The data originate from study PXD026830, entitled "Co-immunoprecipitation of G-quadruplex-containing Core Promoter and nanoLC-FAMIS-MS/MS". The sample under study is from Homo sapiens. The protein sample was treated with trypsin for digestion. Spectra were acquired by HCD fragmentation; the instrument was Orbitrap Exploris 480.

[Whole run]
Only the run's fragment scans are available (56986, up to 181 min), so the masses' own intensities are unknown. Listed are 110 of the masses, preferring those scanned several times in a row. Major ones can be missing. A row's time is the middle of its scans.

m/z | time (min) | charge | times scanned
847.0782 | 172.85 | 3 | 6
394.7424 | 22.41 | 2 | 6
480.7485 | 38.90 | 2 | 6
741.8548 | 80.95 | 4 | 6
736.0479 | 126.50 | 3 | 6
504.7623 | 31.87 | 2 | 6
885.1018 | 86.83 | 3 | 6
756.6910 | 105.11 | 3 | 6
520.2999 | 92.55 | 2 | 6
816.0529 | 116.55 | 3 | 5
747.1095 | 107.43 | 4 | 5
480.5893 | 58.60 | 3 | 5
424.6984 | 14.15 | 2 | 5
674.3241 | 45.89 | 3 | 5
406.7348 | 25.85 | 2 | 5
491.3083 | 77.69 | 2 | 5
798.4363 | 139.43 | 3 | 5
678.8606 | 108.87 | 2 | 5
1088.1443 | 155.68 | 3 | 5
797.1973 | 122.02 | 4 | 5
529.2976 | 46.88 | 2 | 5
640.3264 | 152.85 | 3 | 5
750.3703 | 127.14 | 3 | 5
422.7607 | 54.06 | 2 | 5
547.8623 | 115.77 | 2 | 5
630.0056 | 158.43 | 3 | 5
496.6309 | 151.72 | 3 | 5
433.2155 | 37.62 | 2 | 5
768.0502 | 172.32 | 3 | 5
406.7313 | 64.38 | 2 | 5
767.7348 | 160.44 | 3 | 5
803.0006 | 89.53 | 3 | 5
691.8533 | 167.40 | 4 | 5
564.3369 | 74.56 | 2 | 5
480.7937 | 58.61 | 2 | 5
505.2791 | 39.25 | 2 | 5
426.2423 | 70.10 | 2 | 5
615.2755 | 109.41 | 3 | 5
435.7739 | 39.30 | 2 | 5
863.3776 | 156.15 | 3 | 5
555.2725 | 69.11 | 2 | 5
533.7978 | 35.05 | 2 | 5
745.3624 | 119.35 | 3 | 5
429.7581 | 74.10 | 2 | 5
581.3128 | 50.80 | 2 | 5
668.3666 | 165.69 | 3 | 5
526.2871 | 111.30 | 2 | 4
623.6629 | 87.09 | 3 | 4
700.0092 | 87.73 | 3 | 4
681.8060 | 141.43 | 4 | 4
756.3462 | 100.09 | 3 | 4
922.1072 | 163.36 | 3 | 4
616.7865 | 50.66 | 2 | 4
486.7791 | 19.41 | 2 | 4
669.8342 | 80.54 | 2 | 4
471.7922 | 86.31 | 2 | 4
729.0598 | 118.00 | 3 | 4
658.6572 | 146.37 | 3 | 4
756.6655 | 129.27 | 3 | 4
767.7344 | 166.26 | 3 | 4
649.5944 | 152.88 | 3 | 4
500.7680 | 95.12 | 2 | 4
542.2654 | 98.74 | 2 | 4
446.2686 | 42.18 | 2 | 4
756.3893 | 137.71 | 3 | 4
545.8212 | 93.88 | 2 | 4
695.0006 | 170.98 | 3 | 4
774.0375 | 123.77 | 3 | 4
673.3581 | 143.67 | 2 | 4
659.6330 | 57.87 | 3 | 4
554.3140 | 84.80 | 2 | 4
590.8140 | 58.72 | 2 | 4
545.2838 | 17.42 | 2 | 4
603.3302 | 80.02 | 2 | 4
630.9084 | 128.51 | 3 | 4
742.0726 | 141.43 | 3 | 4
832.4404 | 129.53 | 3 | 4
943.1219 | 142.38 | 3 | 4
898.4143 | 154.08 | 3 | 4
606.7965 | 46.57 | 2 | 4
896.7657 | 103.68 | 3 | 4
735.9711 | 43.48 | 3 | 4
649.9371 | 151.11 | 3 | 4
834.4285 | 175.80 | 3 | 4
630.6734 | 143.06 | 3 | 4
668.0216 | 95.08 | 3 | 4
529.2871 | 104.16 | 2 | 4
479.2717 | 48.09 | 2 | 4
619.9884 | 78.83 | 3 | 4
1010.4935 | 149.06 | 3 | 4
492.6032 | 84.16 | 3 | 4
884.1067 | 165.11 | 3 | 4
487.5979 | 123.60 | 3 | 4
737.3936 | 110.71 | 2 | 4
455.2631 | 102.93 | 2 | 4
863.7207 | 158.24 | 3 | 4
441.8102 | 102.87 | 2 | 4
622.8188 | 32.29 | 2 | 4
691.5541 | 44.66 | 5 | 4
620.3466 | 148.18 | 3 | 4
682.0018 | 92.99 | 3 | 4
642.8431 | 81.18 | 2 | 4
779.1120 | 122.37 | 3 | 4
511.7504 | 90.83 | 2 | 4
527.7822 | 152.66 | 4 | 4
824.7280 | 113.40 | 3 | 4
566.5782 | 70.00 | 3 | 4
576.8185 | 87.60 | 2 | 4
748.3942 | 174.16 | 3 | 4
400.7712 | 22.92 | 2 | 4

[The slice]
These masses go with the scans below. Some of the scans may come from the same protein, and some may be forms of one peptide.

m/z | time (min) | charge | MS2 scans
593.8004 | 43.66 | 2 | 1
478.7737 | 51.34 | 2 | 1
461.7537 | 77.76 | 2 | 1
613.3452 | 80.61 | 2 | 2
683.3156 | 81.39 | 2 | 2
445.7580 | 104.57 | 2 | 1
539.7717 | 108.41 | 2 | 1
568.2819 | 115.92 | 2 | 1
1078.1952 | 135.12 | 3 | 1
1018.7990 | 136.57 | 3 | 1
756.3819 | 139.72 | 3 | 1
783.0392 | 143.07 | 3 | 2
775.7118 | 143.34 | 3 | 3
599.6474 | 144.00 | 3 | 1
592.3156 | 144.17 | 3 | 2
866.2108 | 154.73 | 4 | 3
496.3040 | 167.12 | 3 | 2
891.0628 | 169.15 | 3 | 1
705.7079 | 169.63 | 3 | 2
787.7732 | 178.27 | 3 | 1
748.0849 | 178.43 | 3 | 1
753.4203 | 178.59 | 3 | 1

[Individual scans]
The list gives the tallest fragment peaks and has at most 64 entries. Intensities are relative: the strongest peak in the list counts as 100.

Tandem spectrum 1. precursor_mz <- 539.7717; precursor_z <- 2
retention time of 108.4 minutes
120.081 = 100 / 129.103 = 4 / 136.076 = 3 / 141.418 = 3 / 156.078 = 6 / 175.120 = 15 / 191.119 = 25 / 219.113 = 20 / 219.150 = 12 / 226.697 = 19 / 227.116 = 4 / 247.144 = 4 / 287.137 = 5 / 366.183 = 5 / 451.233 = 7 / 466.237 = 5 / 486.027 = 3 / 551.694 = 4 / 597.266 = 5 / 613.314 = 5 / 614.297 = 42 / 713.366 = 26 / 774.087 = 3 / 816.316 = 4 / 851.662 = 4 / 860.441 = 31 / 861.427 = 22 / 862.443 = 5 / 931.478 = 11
Hits:
1) FAFVYFER (99%)
Interpreted peaks: F immonium (120.081) | Y immonium (136.076) | y1 (175.120) | a2 (191.119) | b2 (219.113) | internal FV-CO (219.150) | internal FV (247.144) | y2-NH3 (287.137) | b3 (366.183) | y3 (451.233) | y7++ (466.237) | y4-NH3 (597.266) | y4 (614.297) | y5 (713.366) | y6 (860.441) | y7 (931.478)

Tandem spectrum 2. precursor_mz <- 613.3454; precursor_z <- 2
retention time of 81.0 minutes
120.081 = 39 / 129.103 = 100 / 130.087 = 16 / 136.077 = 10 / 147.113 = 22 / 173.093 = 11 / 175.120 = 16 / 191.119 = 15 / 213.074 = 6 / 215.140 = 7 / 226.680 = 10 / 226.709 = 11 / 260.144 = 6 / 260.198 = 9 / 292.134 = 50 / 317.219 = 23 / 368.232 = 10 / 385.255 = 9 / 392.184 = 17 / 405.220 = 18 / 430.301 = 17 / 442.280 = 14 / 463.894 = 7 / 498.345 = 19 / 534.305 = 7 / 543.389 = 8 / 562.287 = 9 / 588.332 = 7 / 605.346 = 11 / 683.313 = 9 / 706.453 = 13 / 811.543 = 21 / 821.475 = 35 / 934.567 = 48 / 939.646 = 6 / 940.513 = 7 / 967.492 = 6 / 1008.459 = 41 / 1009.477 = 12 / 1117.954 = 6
Hits:
1) M(diox)KLDYILGLK (80%)
Interpreted peaks: y1-H2O (129.103) | y1-NH3 (130.087) | Y immonium (136.077) | y1 (147.113) | y2 (260.198) | b2 (292.134) | y3 (317.219) | internal LDY (392.184) | b3 (405.220) | y4 (430.301) | y5 (543.389) | b5 (683.313) | y6 (706.453) | y7 (821.475) | y8 (934.567)

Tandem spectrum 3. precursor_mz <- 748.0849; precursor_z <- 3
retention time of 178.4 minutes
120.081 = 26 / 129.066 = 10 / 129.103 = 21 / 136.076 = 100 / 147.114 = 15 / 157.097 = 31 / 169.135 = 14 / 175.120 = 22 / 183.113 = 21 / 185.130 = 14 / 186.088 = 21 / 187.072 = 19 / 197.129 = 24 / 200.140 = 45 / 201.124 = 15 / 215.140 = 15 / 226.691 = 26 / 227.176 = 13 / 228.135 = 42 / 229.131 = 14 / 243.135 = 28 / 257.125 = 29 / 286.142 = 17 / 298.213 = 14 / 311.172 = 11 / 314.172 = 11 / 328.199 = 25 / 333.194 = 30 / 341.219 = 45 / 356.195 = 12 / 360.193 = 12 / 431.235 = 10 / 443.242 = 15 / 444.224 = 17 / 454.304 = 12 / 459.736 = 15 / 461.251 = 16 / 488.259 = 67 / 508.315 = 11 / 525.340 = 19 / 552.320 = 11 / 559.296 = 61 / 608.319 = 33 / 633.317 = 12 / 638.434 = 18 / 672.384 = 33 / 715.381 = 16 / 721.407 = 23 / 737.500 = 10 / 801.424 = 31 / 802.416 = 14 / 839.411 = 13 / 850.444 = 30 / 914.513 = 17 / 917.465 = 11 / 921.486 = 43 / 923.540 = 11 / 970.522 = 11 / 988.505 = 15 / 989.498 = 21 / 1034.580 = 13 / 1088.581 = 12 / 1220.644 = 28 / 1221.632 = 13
Hits:
1) NLLLALVGEVGELAELFQWK (99%)
Interpreted peaks: F immonium (120.081) | y1-H2O (129.103) | y1 (147.114) | a2 (200.140) | b2 (228.135) | internal VGE (286.142) | internal LLA (298.213) | internal ELA (314.172) | y2 (333.194) | b3 (341.219) | y3-H2O (443.242) | y3-NH3 (444.224) | b4 (454.304) | y3 (461.251) | b5-NH3 (508.315) | b5 (525.340) | y4 (608.319) | b6 (638.434) | y18+++ (672.384) | y5 (721.407) | b7 (737.500) | y6 (850.444) | y7 (921.486) | b9 (923.540) | y8 (1034.580) | y10 (1220.644)

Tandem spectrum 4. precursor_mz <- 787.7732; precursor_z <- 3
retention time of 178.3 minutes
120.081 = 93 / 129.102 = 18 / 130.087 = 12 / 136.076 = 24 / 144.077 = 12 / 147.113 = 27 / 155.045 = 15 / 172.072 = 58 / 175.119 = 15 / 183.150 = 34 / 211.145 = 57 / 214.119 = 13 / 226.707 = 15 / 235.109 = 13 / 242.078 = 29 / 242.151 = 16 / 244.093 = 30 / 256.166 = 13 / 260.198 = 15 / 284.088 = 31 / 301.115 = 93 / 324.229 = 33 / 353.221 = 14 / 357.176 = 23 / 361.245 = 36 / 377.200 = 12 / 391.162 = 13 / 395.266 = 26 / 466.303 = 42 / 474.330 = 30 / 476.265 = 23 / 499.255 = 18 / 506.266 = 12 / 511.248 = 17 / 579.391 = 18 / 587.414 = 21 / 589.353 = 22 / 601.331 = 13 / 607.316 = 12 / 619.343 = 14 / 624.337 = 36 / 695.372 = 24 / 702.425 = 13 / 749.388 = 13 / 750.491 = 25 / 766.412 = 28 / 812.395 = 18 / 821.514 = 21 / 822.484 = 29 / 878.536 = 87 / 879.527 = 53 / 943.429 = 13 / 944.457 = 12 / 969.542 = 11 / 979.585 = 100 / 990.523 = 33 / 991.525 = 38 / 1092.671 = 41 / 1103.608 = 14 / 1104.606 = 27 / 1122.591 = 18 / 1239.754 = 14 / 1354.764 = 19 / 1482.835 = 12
Hits:
1) NGEPLIAAIQDFLTGAYLLTLK (99%)
Interpreted peaks: F immonium (120.081) | y1-H2O (129.102) | y1-NH3 (130.087) | Y immonium (136.076) | a2 (144.077) | y1 (147.113) | b2-NH3 (155.045) | b2 (172.072) | internal PL-CO (183.150) | internal PL (211.145) | internal AY (235.109) | internal IQ (242.151) | internal QD (244.093) | internal IAA (256.166) | y2 (260.198) | b3-NH3 (284.088) | b3 (301.115) | internal PLI (324.229) | internal IQD (357.176) | y3 (361.245) | internal QDF (391.162) | internal PLIA (395.266) | internal PLIAA (466.303) | y4 (474.330) | b5 (511.248) | internal PLIAAI (579.391) | y5 (587.414) | b6-NH3 (607.316) | b6 (624.337) | b7 (695.372) | b8-NH3 (749.388) | b8 (766.412) | y7 (821.514) | y8 (878.536) | y9 (979.585) | b10-NH3 (990.523) | b10-NH3 13C (991.525) | y10 (1092.671) | b11 (1122.591) | y12 (1354.764) | y13 (1482.835)
Apparently also in the isolation window: C(cam)PALLQEMVNVIC(cam)QLIVMAR [z=3] - y1 (175.119) | y3 (377.200) | y4 (476.265) | y5 (589.353) | b7 (812.395) | y9 (1103.608)

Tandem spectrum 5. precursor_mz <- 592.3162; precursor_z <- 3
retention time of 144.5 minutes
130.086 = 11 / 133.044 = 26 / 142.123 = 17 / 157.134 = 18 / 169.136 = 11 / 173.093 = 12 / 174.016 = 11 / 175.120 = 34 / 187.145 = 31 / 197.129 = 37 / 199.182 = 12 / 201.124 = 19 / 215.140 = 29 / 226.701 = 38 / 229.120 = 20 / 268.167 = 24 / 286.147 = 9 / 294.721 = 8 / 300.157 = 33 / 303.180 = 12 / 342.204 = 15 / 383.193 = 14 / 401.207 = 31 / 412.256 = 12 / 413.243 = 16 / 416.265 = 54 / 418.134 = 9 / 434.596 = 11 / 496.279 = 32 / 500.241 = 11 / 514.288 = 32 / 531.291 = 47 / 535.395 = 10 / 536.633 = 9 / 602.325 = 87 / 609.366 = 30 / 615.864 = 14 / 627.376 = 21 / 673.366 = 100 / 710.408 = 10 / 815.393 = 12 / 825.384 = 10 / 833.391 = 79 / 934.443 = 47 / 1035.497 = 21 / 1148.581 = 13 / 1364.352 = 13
Hits:
1) LTAIDILTTC(cam)AADIQR (98%)
Interpreted peaks: C(cam) immonium (133.044) | internal TA (173.093) | y1 (175.120) | a2 (187.145) | b2-H2O (197.129) | internal ID-CO (201.124) | b2 (215.140) | internal ID (229.120) | b3-H2O (268.167) | y2-NH3 (286.147) | internal AID (300.157) | y2 (303.180) | internal IDI (342.204) | internal TAID (401.207) | internal AIDI (413.243) | y3 (416.265) | b5-H2O (496.279) | b5 (514.288) | y4 (531.291) | y5 (602.325) | b6-H2O (609.366) | b6 (627.376) | y6 (673.366) | y7-H2O (815.393) | y7 (833.391) | y8 (934.443) | y9 (1035.497) | y10 (1148.581)

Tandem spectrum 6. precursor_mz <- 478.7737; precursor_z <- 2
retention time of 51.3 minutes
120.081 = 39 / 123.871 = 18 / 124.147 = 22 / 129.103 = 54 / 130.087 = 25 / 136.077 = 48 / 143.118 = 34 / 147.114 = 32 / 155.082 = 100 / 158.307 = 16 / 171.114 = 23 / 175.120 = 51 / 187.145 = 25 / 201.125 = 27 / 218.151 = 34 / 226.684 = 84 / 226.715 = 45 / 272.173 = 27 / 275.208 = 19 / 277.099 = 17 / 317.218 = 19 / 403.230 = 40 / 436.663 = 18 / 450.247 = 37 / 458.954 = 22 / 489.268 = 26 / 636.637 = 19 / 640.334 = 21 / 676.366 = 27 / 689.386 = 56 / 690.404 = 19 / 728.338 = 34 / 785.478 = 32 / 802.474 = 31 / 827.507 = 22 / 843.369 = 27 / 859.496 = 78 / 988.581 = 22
Hits:
1) PGISIGDVAK (50%)
2) PGLSIGDVAK (50%)
Mass alone cannot separate the I and L versions.
Interpreted peaks, assuming the first: y1-H2O (129.103) | y1-NH3 (130.087) | y1 (147.114) | b2 (155.082) | y2-NH3 (201.125) | y2 (218.151) | y3 (317.218) | y5 (489.268) | b7 (640.334) | y7 (689.386) | y8 (802.474) | y9 (859.496)

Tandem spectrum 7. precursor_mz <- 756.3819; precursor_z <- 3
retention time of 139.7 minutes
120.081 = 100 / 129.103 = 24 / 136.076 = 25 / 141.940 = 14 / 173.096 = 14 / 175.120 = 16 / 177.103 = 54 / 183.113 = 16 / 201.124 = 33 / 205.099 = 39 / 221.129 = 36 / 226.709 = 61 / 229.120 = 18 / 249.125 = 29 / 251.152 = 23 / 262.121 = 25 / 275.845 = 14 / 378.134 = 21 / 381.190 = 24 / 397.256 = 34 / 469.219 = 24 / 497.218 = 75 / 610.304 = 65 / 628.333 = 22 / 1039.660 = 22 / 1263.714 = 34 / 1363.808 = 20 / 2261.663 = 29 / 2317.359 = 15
Hits: no peptide assigned

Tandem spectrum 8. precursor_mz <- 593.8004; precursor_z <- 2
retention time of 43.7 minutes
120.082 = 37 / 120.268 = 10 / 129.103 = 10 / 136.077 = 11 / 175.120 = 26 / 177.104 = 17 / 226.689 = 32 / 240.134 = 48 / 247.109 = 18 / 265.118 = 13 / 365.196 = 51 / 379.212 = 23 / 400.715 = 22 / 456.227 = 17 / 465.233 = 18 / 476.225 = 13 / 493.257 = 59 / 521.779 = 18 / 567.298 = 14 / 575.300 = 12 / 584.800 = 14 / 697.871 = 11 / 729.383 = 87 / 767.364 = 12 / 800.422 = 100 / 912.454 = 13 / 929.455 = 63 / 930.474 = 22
Hits: unknown

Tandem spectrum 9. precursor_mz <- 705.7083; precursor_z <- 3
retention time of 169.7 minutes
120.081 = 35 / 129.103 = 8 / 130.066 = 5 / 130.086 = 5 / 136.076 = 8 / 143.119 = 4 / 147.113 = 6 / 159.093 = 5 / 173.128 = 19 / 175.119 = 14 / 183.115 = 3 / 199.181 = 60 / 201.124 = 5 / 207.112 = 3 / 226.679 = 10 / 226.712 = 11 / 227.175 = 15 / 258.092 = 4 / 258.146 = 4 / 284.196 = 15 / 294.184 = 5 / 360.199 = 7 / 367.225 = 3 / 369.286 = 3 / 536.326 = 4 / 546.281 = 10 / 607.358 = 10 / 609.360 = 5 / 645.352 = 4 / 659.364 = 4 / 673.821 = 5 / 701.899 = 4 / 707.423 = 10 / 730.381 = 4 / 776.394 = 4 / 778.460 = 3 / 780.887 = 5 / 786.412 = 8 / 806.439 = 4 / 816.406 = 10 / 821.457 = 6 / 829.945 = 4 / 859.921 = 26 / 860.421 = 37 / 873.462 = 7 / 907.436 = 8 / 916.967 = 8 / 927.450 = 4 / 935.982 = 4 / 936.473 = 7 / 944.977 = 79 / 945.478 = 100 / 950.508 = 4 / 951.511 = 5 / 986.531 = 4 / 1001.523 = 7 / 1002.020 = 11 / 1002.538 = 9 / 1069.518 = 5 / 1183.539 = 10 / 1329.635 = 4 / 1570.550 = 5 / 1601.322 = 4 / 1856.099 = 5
Hits:
1) LIGLSATLPNYEDVATFLR with a sodium ion in place of a proton (+21.982 Da) (unlocalised) (90%)
Interpreted peaks: F immonium (120.081) | Y immonium (136.076) | internal LS-CO (173.128) | y1 (175.119) | a2 (199.181) | internal LS (201.124) | b2 (227.175) | internal GLS (258.146) | b3 (284.196) | y4 (536.326) | y5 (607.358) | y11++ (673.821) | y13++ (780.887) | y14++ (816.406) | y7 (821.457) | y15++ (859.921) | y15++ 13C (860.421) | y17-H2O++ (935.982) | y17-NH3++ (936.473) | y17++ (944.977) | y17++ 13C (945.478) | y18++ (1001.523) | y18++ 13C (1002.020)

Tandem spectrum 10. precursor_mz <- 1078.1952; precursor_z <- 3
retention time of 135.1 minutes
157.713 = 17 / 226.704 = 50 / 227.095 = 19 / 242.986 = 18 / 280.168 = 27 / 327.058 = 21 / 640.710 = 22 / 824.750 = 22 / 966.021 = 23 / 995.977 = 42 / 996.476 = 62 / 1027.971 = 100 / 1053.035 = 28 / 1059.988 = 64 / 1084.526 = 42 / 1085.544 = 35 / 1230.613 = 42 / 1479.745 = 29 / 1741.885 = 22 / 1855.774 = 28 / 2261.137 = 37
Hits: not identified

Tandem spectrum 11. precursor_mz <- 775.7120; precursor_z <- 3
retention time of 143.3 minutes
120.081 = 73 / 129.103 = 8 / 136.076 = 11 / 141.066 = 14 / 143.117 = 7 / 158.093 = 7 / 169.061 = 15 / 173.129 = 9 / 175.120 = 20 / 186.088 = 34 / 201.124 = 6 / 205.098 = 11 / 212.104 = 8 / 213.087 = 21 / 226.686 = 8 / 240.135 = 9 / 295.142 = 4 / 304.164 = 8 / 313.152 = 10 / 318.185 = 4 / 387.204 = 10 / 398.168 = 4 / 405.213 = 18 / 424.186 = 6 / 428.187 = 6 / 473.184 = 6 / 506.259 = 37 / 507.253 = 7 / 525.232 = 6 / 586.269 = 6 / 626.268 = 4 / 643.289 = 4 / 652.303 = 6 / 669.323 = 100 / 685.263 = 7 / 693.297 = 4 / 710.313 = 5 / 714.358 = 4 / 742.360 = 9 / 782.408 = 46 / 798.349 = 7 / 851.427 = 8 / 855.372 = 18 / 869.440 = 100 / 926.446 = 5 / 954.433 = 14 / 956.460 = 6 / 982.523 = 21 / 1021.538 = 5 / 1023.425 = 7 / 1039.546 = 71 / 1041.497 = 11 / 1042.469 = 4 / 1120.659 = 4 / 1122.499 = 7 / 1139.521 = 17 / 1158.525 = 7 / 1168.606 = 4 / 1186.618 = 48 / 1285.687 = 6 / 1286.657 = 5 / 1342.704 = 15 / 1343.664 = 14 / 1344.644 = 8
Hits:
1) ANPDPNTC(cam)LGVFGLSLYTTER (99%)
Interpreted peaks: F immonium (120.081) | Y immonium (136.076) | a2 (158.093) | b2-NH3 (169.061) | internal LS-CO (173.129) | y1 (175.120) | b2 (186.088) | internal LS (201.124) | internal FG (205.098) | internal NP (212.104) | internal PD (213.087) | internal PNT-H2O (295.142) | y2 (304.164) | internal PNT (313.152) | internal FGL (318.185) | y3-H2O (387.204) | b4 (398.168) | y3 (405.213) | internal NPDP (424.186) | internal PNTC(cam) (473.184) | y4 (506.259) | internal PDPNT (525.232) | internal PNTC(cam)L (586.269) | internal PNTC(cam)LG (643.289) | y5-NH3 (652.303) | y5 (669.323) | internal PDPNTC(cam) (685.263) | b7 (710.313) | y6 (782.408) | y7-H2O (851.427) | y7 (869.440) | y8 (982.523) | y9-H2O (1021.538) | b10-NH3 (1023.425) | y9 (1039.546) | b11-NH3 (1122.499) | b11 (1139.521) | y10-H2O (1168.606) | y10 (1186.618) | y11 (1285.687) | y12 (1342.704)

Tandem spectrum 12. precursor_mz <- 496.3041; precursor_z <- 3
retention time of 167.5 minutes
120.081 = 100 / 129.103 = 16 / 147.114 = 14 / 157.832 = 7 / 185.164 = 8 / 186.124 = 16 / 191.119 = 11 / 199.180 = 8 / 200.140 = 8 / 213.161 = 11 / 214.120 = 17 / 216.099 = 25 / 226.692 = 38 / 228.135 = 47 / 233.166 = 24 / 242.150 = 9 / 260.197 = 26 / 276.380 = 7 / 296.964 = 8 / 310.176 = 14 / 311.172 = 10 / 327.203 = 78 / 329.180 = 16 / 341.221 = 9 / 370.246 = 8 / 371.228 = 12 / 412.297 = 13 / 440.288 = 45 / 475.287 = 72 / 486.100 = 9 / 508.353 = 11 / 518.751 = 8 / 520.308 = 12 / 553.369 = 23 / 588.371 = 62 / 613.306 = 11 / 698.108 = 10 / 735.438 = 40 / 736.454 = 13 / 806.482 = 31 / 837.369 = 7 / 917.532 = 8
Hits:
1) INVLLQAFISQLK (99%)
Interpreted peaks: F immonium (120.081) | y1-H2O (129.103) | y1 (147.114) | internal VL-CO (185.164) | internal NV-CO (186.124) | a2 (200.140) | internal VL (213.161) | internal NV (214.120) | internal SQ (216.099) | b2 (228.135) | internal LQ (242.150) | y2 (260.197) | b3-NH3 (310.176) | internal ISQ-H2O (311.172) | b3 (327.203) | internal ISQ (329.180) | y3-H2O (370.246) | y3-NH3 (371.228) | b4 (440.288) | y4 (475.287) | b5 (553.369) | y5 (588.371) | y6 (735.438) | y7 (806.482)

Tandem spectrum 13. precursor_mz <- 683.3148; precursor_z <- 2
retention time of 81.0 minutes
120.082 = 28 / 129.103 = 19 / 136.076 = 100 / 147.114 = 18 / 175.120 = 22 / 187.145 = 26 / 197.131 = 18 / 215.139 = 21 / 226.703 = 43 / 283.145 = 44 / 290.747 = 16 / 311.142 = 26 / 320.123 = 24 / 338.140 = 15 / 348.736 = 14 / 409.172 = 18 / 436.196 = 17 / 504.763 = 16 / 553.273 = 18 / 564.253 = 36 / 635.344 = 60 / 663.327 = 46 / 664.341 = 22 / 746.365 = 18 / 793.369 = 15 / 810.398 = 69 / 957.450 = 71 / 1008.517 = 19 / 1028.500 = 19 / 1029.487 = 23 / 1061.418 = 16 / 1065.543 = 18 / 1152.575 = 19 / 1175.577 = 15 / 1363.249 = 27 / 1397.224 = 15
Hits:
1) SSYAFFVQTC(cam)R (99%)
Interpreted peaks: F immonium (120.082) | Y immonium (136.076) | y1 (175.120) | b3-H2O (320.123) | b3 (338.140) | b4 (409.172) | y3 (436.196) | y4 (564.253) | y5 (663.327) | y6-NH3 (793.369) | y6 (810.398) | y7 (957.450) | y8 (1028.500)

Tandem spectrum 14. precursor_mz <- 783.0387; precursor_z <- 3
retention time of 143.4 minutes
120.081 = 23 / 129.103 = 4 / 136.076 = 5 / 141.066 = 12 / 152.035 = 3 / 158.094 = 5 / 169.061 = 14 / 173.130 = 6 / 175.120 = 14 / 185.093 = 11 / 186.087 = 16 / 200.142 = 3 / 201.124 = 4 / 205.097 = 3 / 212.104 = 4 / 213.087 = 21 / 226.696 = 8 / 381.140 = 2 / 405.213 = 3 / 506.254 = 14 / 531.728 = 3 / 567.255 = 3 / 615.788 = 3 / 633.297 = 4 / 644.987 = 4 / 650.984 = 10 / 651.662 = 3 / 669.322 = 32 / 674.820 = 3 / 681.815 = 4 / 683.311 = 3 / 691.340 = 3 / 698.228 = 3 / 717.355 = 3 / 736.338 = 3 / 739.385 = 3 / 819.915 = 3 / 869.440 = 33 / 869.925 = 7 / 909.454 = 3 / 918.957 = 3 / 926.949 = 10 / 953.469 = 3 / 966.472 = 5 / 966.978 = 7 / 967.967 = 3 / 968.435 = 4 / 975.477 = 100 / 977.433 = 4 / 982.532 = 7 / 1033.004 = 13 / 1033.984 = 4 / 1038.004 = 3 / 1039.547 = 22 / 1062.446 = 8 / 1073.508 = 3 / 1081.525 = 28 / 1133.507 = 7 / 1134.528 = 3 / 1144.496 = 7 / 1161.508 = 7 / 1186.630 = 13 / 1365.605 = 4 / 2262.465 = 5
Hits: no reliable match

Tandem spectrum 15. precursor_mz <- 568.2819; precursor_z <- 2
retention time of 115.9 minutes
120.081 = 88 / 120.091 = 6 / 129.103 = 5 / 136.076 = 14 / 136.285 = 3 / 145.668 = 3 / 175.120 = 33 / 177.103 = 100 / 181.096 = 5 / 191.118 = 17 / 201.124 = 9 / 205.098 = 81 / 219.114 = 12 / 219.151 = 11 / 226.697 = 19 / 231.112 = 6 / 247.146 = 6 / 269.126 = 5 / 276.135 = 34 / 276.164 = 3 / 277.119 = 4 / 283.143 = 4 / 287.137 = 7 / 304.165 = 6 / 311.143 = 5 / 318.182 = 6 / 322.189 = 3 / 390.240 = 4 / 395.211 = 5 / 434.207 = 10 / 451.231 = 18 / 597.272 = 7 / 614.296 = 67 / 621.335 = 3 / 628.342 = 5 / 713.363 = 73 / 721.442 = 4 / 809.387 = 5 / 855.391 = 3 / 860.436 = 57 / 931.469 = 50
Against scan 1, the neutral mass is about 57.02 Da heavier. The peaks in common include scan 1's y1, y3, y4, y5, y6 and y7. Moved by the same mass: that scan's b2 to 276.135 (b3 here).
Hits:
1) GFAFVYFER (99%)
Interpreted peaks: F immonium (120.081) | Y immonium (136.076) | y1 (175.120) | a2 (177.103) | internal FA-CO (191.118) | b2 (205.098) | internal FA (219.114) | internal FV-CO (219.151) | internal FV (247.146) | b3 (276.135) | internal FE (277.119) | internal YF-CO (283.143) | y2-NH3 (287.137) | y2 (304.165) | internal YF (311.143) | internal AFV (318.182) | y3-NH3 (434.207) | y3 (451.231) | y4-NH3 (597.272) | y4 (614.296) | y5 (713.363) | y6 (860.436) | y7 (931.469)

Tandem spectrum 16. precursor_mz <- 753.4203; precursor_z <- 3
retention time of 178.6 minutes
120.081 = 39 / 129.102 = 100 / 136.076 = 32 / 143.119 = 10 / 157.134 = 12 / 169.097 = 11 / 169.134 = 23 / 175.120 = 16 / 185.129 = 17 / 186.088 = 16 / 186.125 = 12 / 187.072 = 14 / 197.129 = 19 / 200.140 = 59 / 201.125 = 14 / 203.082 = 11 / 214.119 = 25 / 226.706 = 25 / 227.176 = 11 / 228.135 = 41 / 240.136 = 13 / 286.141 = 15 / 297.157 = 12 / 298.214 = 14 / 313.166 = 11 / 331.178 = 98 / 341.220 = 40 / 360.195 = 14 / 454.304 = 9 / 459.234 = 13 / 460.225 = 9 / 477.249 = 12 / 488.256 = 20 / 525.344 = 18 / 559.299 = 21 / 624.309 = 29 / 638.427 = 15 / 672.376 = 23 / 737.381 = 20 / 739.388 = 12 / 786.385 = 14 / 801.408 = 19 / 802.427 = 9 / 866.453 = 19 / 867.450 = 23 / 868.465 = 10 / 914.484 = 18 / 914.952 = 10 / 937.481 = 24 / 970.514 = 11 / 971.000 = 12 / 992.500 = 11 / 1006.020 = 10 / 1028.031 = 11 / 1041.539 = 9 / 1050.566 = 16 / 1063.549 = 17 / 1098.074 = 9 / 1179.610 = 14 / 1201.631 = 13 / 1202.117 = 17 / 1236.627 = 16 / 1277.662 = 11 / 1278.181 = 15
Compared with scan 3, the neutral mass is about 16.01 Da heavier. The peaks in common include that scan's b2, b3, b4, b5 and b6. Shifted by that mass: scan 3's y3 to 477.249, y6 to 866.453, y7 to 937.481, y8 to 1050.566, y10 to 1236.627.
Hits:
1) NLLLALVGEVGELAELFQW(ox)K (75%)
Interpreted peaks: F immonium (120.081) | y1-H2O (129.102) | a2 (200.140) | b2 (228.135) | internal VGE (286.141) | internal LLA (298.214) | y2-H2O (331.178) | b3 (341.220) | b4 (454.304) | y3-H2O (459.234) | y3-NH3 (460.225) | y3 (477.249) | b5 (525.344) | y4 (624.309) | b6 (638.427) | y6 (866.453) | y15++ (867.450) | y7 (937.481) | y8 (1050.566) | y9 (1179.610) | y10 (1236.627)

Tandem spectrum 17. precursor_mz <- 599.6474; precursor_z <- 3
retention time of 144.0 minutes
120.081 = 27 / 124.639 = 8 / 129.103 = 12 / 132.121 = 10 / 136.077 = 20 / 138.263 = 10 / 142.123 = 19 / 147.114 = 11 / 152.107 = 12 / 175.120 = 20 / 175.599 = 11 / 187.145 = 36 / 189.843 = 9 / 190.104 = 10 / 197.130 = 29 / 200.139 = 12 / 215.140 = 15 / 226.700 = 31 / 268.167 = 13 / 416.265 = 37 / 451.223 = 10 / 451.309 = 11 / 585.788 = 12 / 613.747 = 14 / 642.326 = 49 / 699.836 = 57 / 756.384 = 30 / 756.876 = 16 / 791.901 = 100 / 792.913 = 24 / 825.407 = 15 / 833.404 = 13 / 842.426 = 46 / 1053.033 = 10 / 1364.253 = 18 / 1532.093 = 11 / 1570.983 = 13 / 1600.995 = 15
Relative to scan 5, this peptide measures about 21.99 Da heavier. Shared peaks include that scan's b2, y1 and y3.
Hits:
1) LTAIDILTTC(cam)AADIQR plus a sodium ion in place of a proton (+21.982 Da), site not determined (90%)
Interpreted peaks: y1 (175.120) | a2 (187.145) | b2-H2O (197.130) | b2 (215.140) | b3-H2O (268.167) | y3 (416.265) | y10++ (585.788) | y11++ (642.326) | y12++ (699.836) | y13++ (756.384) | y14++ (791.901) | y15++ (842.426)

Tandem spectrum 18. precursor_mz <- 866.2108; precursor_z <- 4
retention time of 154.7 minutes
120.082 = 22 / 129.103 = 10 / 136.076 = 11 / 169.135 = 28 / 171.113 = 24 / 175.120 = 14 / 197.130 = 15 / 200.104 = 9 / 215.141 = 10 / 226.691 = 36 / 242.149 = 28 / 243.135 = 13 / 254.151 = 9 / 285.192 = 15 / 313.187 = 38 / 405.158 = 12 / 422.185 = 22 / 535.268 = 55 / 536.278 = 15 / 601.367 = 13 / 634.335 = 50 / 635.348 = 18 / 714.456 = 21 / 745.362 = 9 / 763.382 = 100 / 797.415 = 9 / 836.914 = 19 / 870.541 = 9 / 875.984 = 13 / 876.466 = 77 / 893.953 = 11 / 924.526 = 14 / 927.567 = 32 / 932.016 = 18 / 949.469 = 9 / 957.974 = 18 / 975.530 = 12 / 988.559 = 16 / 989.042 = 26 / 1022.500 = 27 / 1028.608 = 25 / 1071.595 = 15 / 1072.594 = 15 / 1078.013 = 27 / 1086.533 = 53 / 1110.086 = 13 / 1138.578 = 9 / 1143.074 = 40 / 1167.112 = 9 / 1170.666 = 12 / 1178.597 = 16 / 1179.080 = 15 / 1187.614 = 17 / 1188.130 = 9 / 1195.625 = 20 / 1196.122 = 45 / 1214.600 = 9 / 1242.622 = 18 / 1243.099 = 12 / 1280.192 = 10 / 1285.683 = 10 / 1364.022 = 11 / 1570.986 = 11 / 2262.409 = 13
Hits:
1) KNVQNINLFVVDEVHLIGGENGPVLEVIC(cam)SR (99%)
Interpreted peaks: F immonium (120.082) | internal PV-CO (169.135) | internal IG (171.113) | y1 (175.120) | internal PV (197.130) | internal LE-CO (215.141) | internal LE (243.135) | internal GPV (254.151) | y3-NH3 (405.158) | y3 (422.185) | y4 (535.268) | y5 (634.335) | y6-H2O (745.362) | y6 (763.382) | b22+++ (797.415) | y7 (876.466) | b8 (924.526) | b16++ (932.016) | y8 (975.530) | b17++ (988.559) | b9 (1071.595) | y9 (1072.594) | b20++ (1110.086) | b21++ (1167.112) | b10 (1170.666) | y22-NH3++ (1187.614) | b22++ (1195.625) | y22++ (1196.122)

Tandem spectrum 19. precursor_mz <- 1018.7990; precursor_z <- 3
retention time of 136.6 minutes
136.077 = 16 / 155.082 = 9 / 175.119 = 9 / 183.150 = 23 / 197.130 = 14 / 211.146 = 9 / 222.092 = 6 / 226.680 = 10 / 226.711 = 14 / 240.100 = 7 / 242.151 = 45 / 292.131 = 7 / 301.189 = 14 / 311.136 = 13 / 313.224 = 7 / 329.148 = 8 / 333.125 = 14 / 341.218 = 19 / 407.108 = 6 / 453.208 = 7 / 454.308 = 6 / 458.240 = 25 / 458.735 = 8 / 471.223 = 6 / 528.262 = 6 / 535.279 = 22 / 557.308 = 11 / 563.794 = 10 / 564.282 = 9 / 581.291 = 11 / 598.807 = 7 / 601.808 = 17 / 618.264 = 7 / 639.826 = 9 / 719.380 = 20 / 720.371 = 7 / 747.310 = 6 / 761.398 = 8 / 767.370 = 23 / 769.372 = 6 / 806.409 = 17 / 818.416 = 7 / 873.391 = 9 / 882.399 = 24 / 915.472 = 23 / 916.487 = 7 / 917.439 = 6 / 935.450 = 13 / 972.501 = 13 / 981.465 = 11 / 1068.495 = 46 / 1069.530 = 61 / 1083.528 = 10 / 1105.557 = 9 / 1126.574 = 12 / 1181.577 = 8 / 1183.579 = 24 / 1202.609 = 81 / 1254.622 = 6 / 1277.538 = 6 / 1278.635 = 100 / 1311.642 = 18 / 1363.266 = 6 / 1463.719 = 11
Hits:
1) EAQAAM(ox)EGLNGQDLM(ox)GQPISVDWC(cam)FVR (99%)
Interpreted peaks: y1 (175.119) | b3-H2O (311.136) | b3 (329.148) | internal M(ox)GQ (333.125) | b5-H2O (453.208) | b5 (471.223) | y4 (581.291) | b6 (618.264) | y10++ (639.826) | b7 (747.310) | y5 (767.370) | y6 (882.399) | y7 (981.465) | y8 (1068.495) | y9 (1181.577) | y10 (1278.635) | y12 (1463.719)
Apparently also in the isolation window: ELEQVC(cam)NPIISGLYQGAGGPGPGGFGAQGPK [z=3] - y3 (301.189) | y6 (557.308) | y8 (761.398) | y9 (818.416) | y10 (915.472) | y11 (972.501) | b9 (1083.528) | y13 (1126.574)

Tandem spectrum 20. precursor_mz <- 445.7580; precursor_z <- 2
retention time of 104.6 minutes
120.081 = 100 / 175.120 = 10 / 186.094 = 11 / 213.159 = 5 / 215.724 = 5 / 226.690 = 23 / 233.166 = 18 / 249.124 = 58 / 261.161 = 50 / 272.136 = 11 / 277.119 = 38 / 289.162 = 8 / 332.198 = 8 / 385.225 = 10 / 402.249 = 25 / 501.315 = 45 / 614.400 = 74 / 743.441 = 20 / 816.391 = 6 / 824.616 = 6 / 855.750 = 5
Hits:
1) FEIVLNR (99%)
Interpreted peaks: F immonium (120.081) | y1 (175.120) | internal IV (213.159) | a2 (249.124) | y2-NH3 (272.136) | b2 (277.119) | y2 (289.162) | y3-NH3 (385.225) | y3 (402.249) | y4 (501.315) | y5 (614.400) | y6 (743.441)

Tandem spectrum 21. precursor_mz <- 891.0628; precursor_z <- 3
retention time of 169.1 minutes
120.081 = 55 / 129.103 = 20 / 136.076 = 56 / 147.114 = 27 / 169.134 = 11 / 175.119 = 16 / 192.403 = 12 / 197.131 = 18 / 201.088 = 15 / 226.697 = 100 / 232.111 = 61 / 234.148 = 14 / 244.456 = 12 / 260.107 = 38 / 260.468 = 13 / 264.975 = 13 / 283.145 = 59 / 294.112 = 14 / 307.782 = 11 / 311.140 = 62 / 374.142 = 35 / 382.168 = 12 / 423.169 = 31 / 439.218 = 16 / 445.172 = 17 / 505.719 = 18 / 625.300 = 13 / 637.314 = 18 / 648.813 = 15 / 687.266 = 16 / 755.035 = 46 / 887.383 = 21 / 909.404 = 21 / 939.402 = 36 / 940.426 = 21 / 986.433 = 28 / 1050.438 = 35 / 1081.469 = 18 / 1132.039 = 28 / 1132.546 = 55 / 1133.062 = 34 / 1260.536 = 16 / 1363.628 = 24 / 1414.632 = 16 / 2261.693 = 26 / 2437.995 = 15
Hits:
1) C(cam)VYITPM(ox)EALAEQVYM(ox)DWYEK (90%)
Interpreted peaks: y1-H2O (129.103) | Y immonium (136.076) | y1 (147.114) | a2 (232.111) | b2 (260.107) | internal PM(ox)E (374.142) | b3 (423.169) | y3 (439.218) | y4 (625.300) | b5 (637.314) | y14-NH3++ (887.383) | y7-CH4SO (986.433) | y7 (1050.438) | b9 (1081.469) | y9-NH3 (1260.536)

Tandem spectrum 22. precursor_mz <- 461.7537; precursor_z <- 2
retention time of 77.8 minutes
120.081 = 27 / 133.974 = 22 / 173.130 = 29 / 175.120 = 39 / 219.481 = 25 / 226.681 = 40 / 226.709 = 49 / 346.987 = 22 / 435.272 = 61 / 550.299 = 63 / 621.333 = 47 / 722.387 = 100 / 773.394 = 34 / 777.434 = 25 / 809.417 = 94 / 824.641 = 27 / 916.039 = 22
Hits:
1) LSTADLFR (99%)
Interpreted peaks: F immonium (120.081) | a2 (173.130) | y1 (175.120) | y3 (435.272) | y4 (550.299) | y5 (621.333) | y6 (722.387) | y7 (809.417)

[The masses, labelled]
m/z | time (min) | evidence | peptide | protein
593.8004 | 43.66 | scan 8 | unknown | -
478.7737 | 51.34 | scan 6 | PGISIGDVAK (I or L uncertain) | HMGB1 (or a close relative)
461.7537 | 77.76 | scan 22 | LSTADLFR | PHF8
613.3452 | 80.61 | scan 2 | M(diox)KLDYILGLK (uncertain) | RPS9, if the peptide is right
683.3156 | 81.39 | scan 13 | SSYAFFVQTC(cam)R | HMGB1 (or a close relative)
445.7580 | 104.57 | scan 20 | FEIVLNR | SNRNP200
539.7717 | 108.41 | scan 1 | FAFVYFER | TRA2A
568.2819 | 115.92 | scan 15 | GFAFVYFER | TRA2A
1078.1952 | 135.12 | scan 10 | unknown | -
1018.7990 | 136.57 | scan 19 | EAQAAM(ox)EGLNGQDLM(ox)GQPISVDWC(cam)FVR | RBM8A
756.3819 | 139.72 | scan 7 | unknown | -
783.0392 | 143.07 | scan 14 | unknown | -
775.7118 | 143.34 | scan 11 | ANPDPNTC(cam)LGVFGLSLYTTER | TRA2A
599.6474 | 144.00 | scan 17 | LTAIDILTTC(cam)AADIQR plus a sodium ion in place of a proton (+21.982 Da), site not determined | SNRNP200
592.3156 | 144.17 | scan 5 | LTAIDILTTC(cam)AADIQR | SNRNP200
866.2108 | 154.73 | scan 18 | KNVQNINLFVVDEVHLIGGENGPVLEVIC(cam)SR | SNRNP200
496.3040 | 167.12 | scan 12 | INVLLQAFISQLK | SNRNP200
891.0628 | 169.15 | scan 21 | C(cam)VYITPM(ox)EALAEQVYM(ox)DWYEK | SNRNP200
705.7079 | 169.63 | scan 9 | LIGLSATLPNYEDVATFLR with a sodium ion in place of a proton (+21.982 Da); the site is not settled | SNRNP200
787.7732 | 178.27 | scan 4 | NGEPLIAAIQDFLTGAYLLTLK | POLR3A
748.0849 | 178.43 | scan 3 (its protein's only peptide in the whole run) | NLLLALVGEVGELAELFQWK | DCTPP1 (rests on one peptide)
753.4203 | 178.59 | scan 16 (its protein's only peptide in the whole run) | NLLLALVGEVGELAELFQW(ox)K (uncertain) | DCTPP1, if the peptide is right (rests on one peptide)

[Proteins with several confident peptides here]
- Scans 1, 11 and 15: 3 peptides of Transformer-2 protein homolog alpha (TRA2A, Q13595). These scans cover residues 113-133 and 161-169 of its 282 residues.
- Scans 5, 9, 12, 17, 18, 20 and 21: 6 peptides of U5 small nuclear ribonucleoprotein 200 kDa helicase (SNRNP200, O75643). These scans cover residues 648-666, 1059-1071, 1096-1102, 1376-1396, 1443-1473 and 1571-1586 of its 2136 residues.
- Scans 6 and 13: 2 peptides of High mobility group protein B1 (HMGB1, P09429). These scans cover residues 14-24 and 118-127 of its 215 residues. Each could also come from a close relative.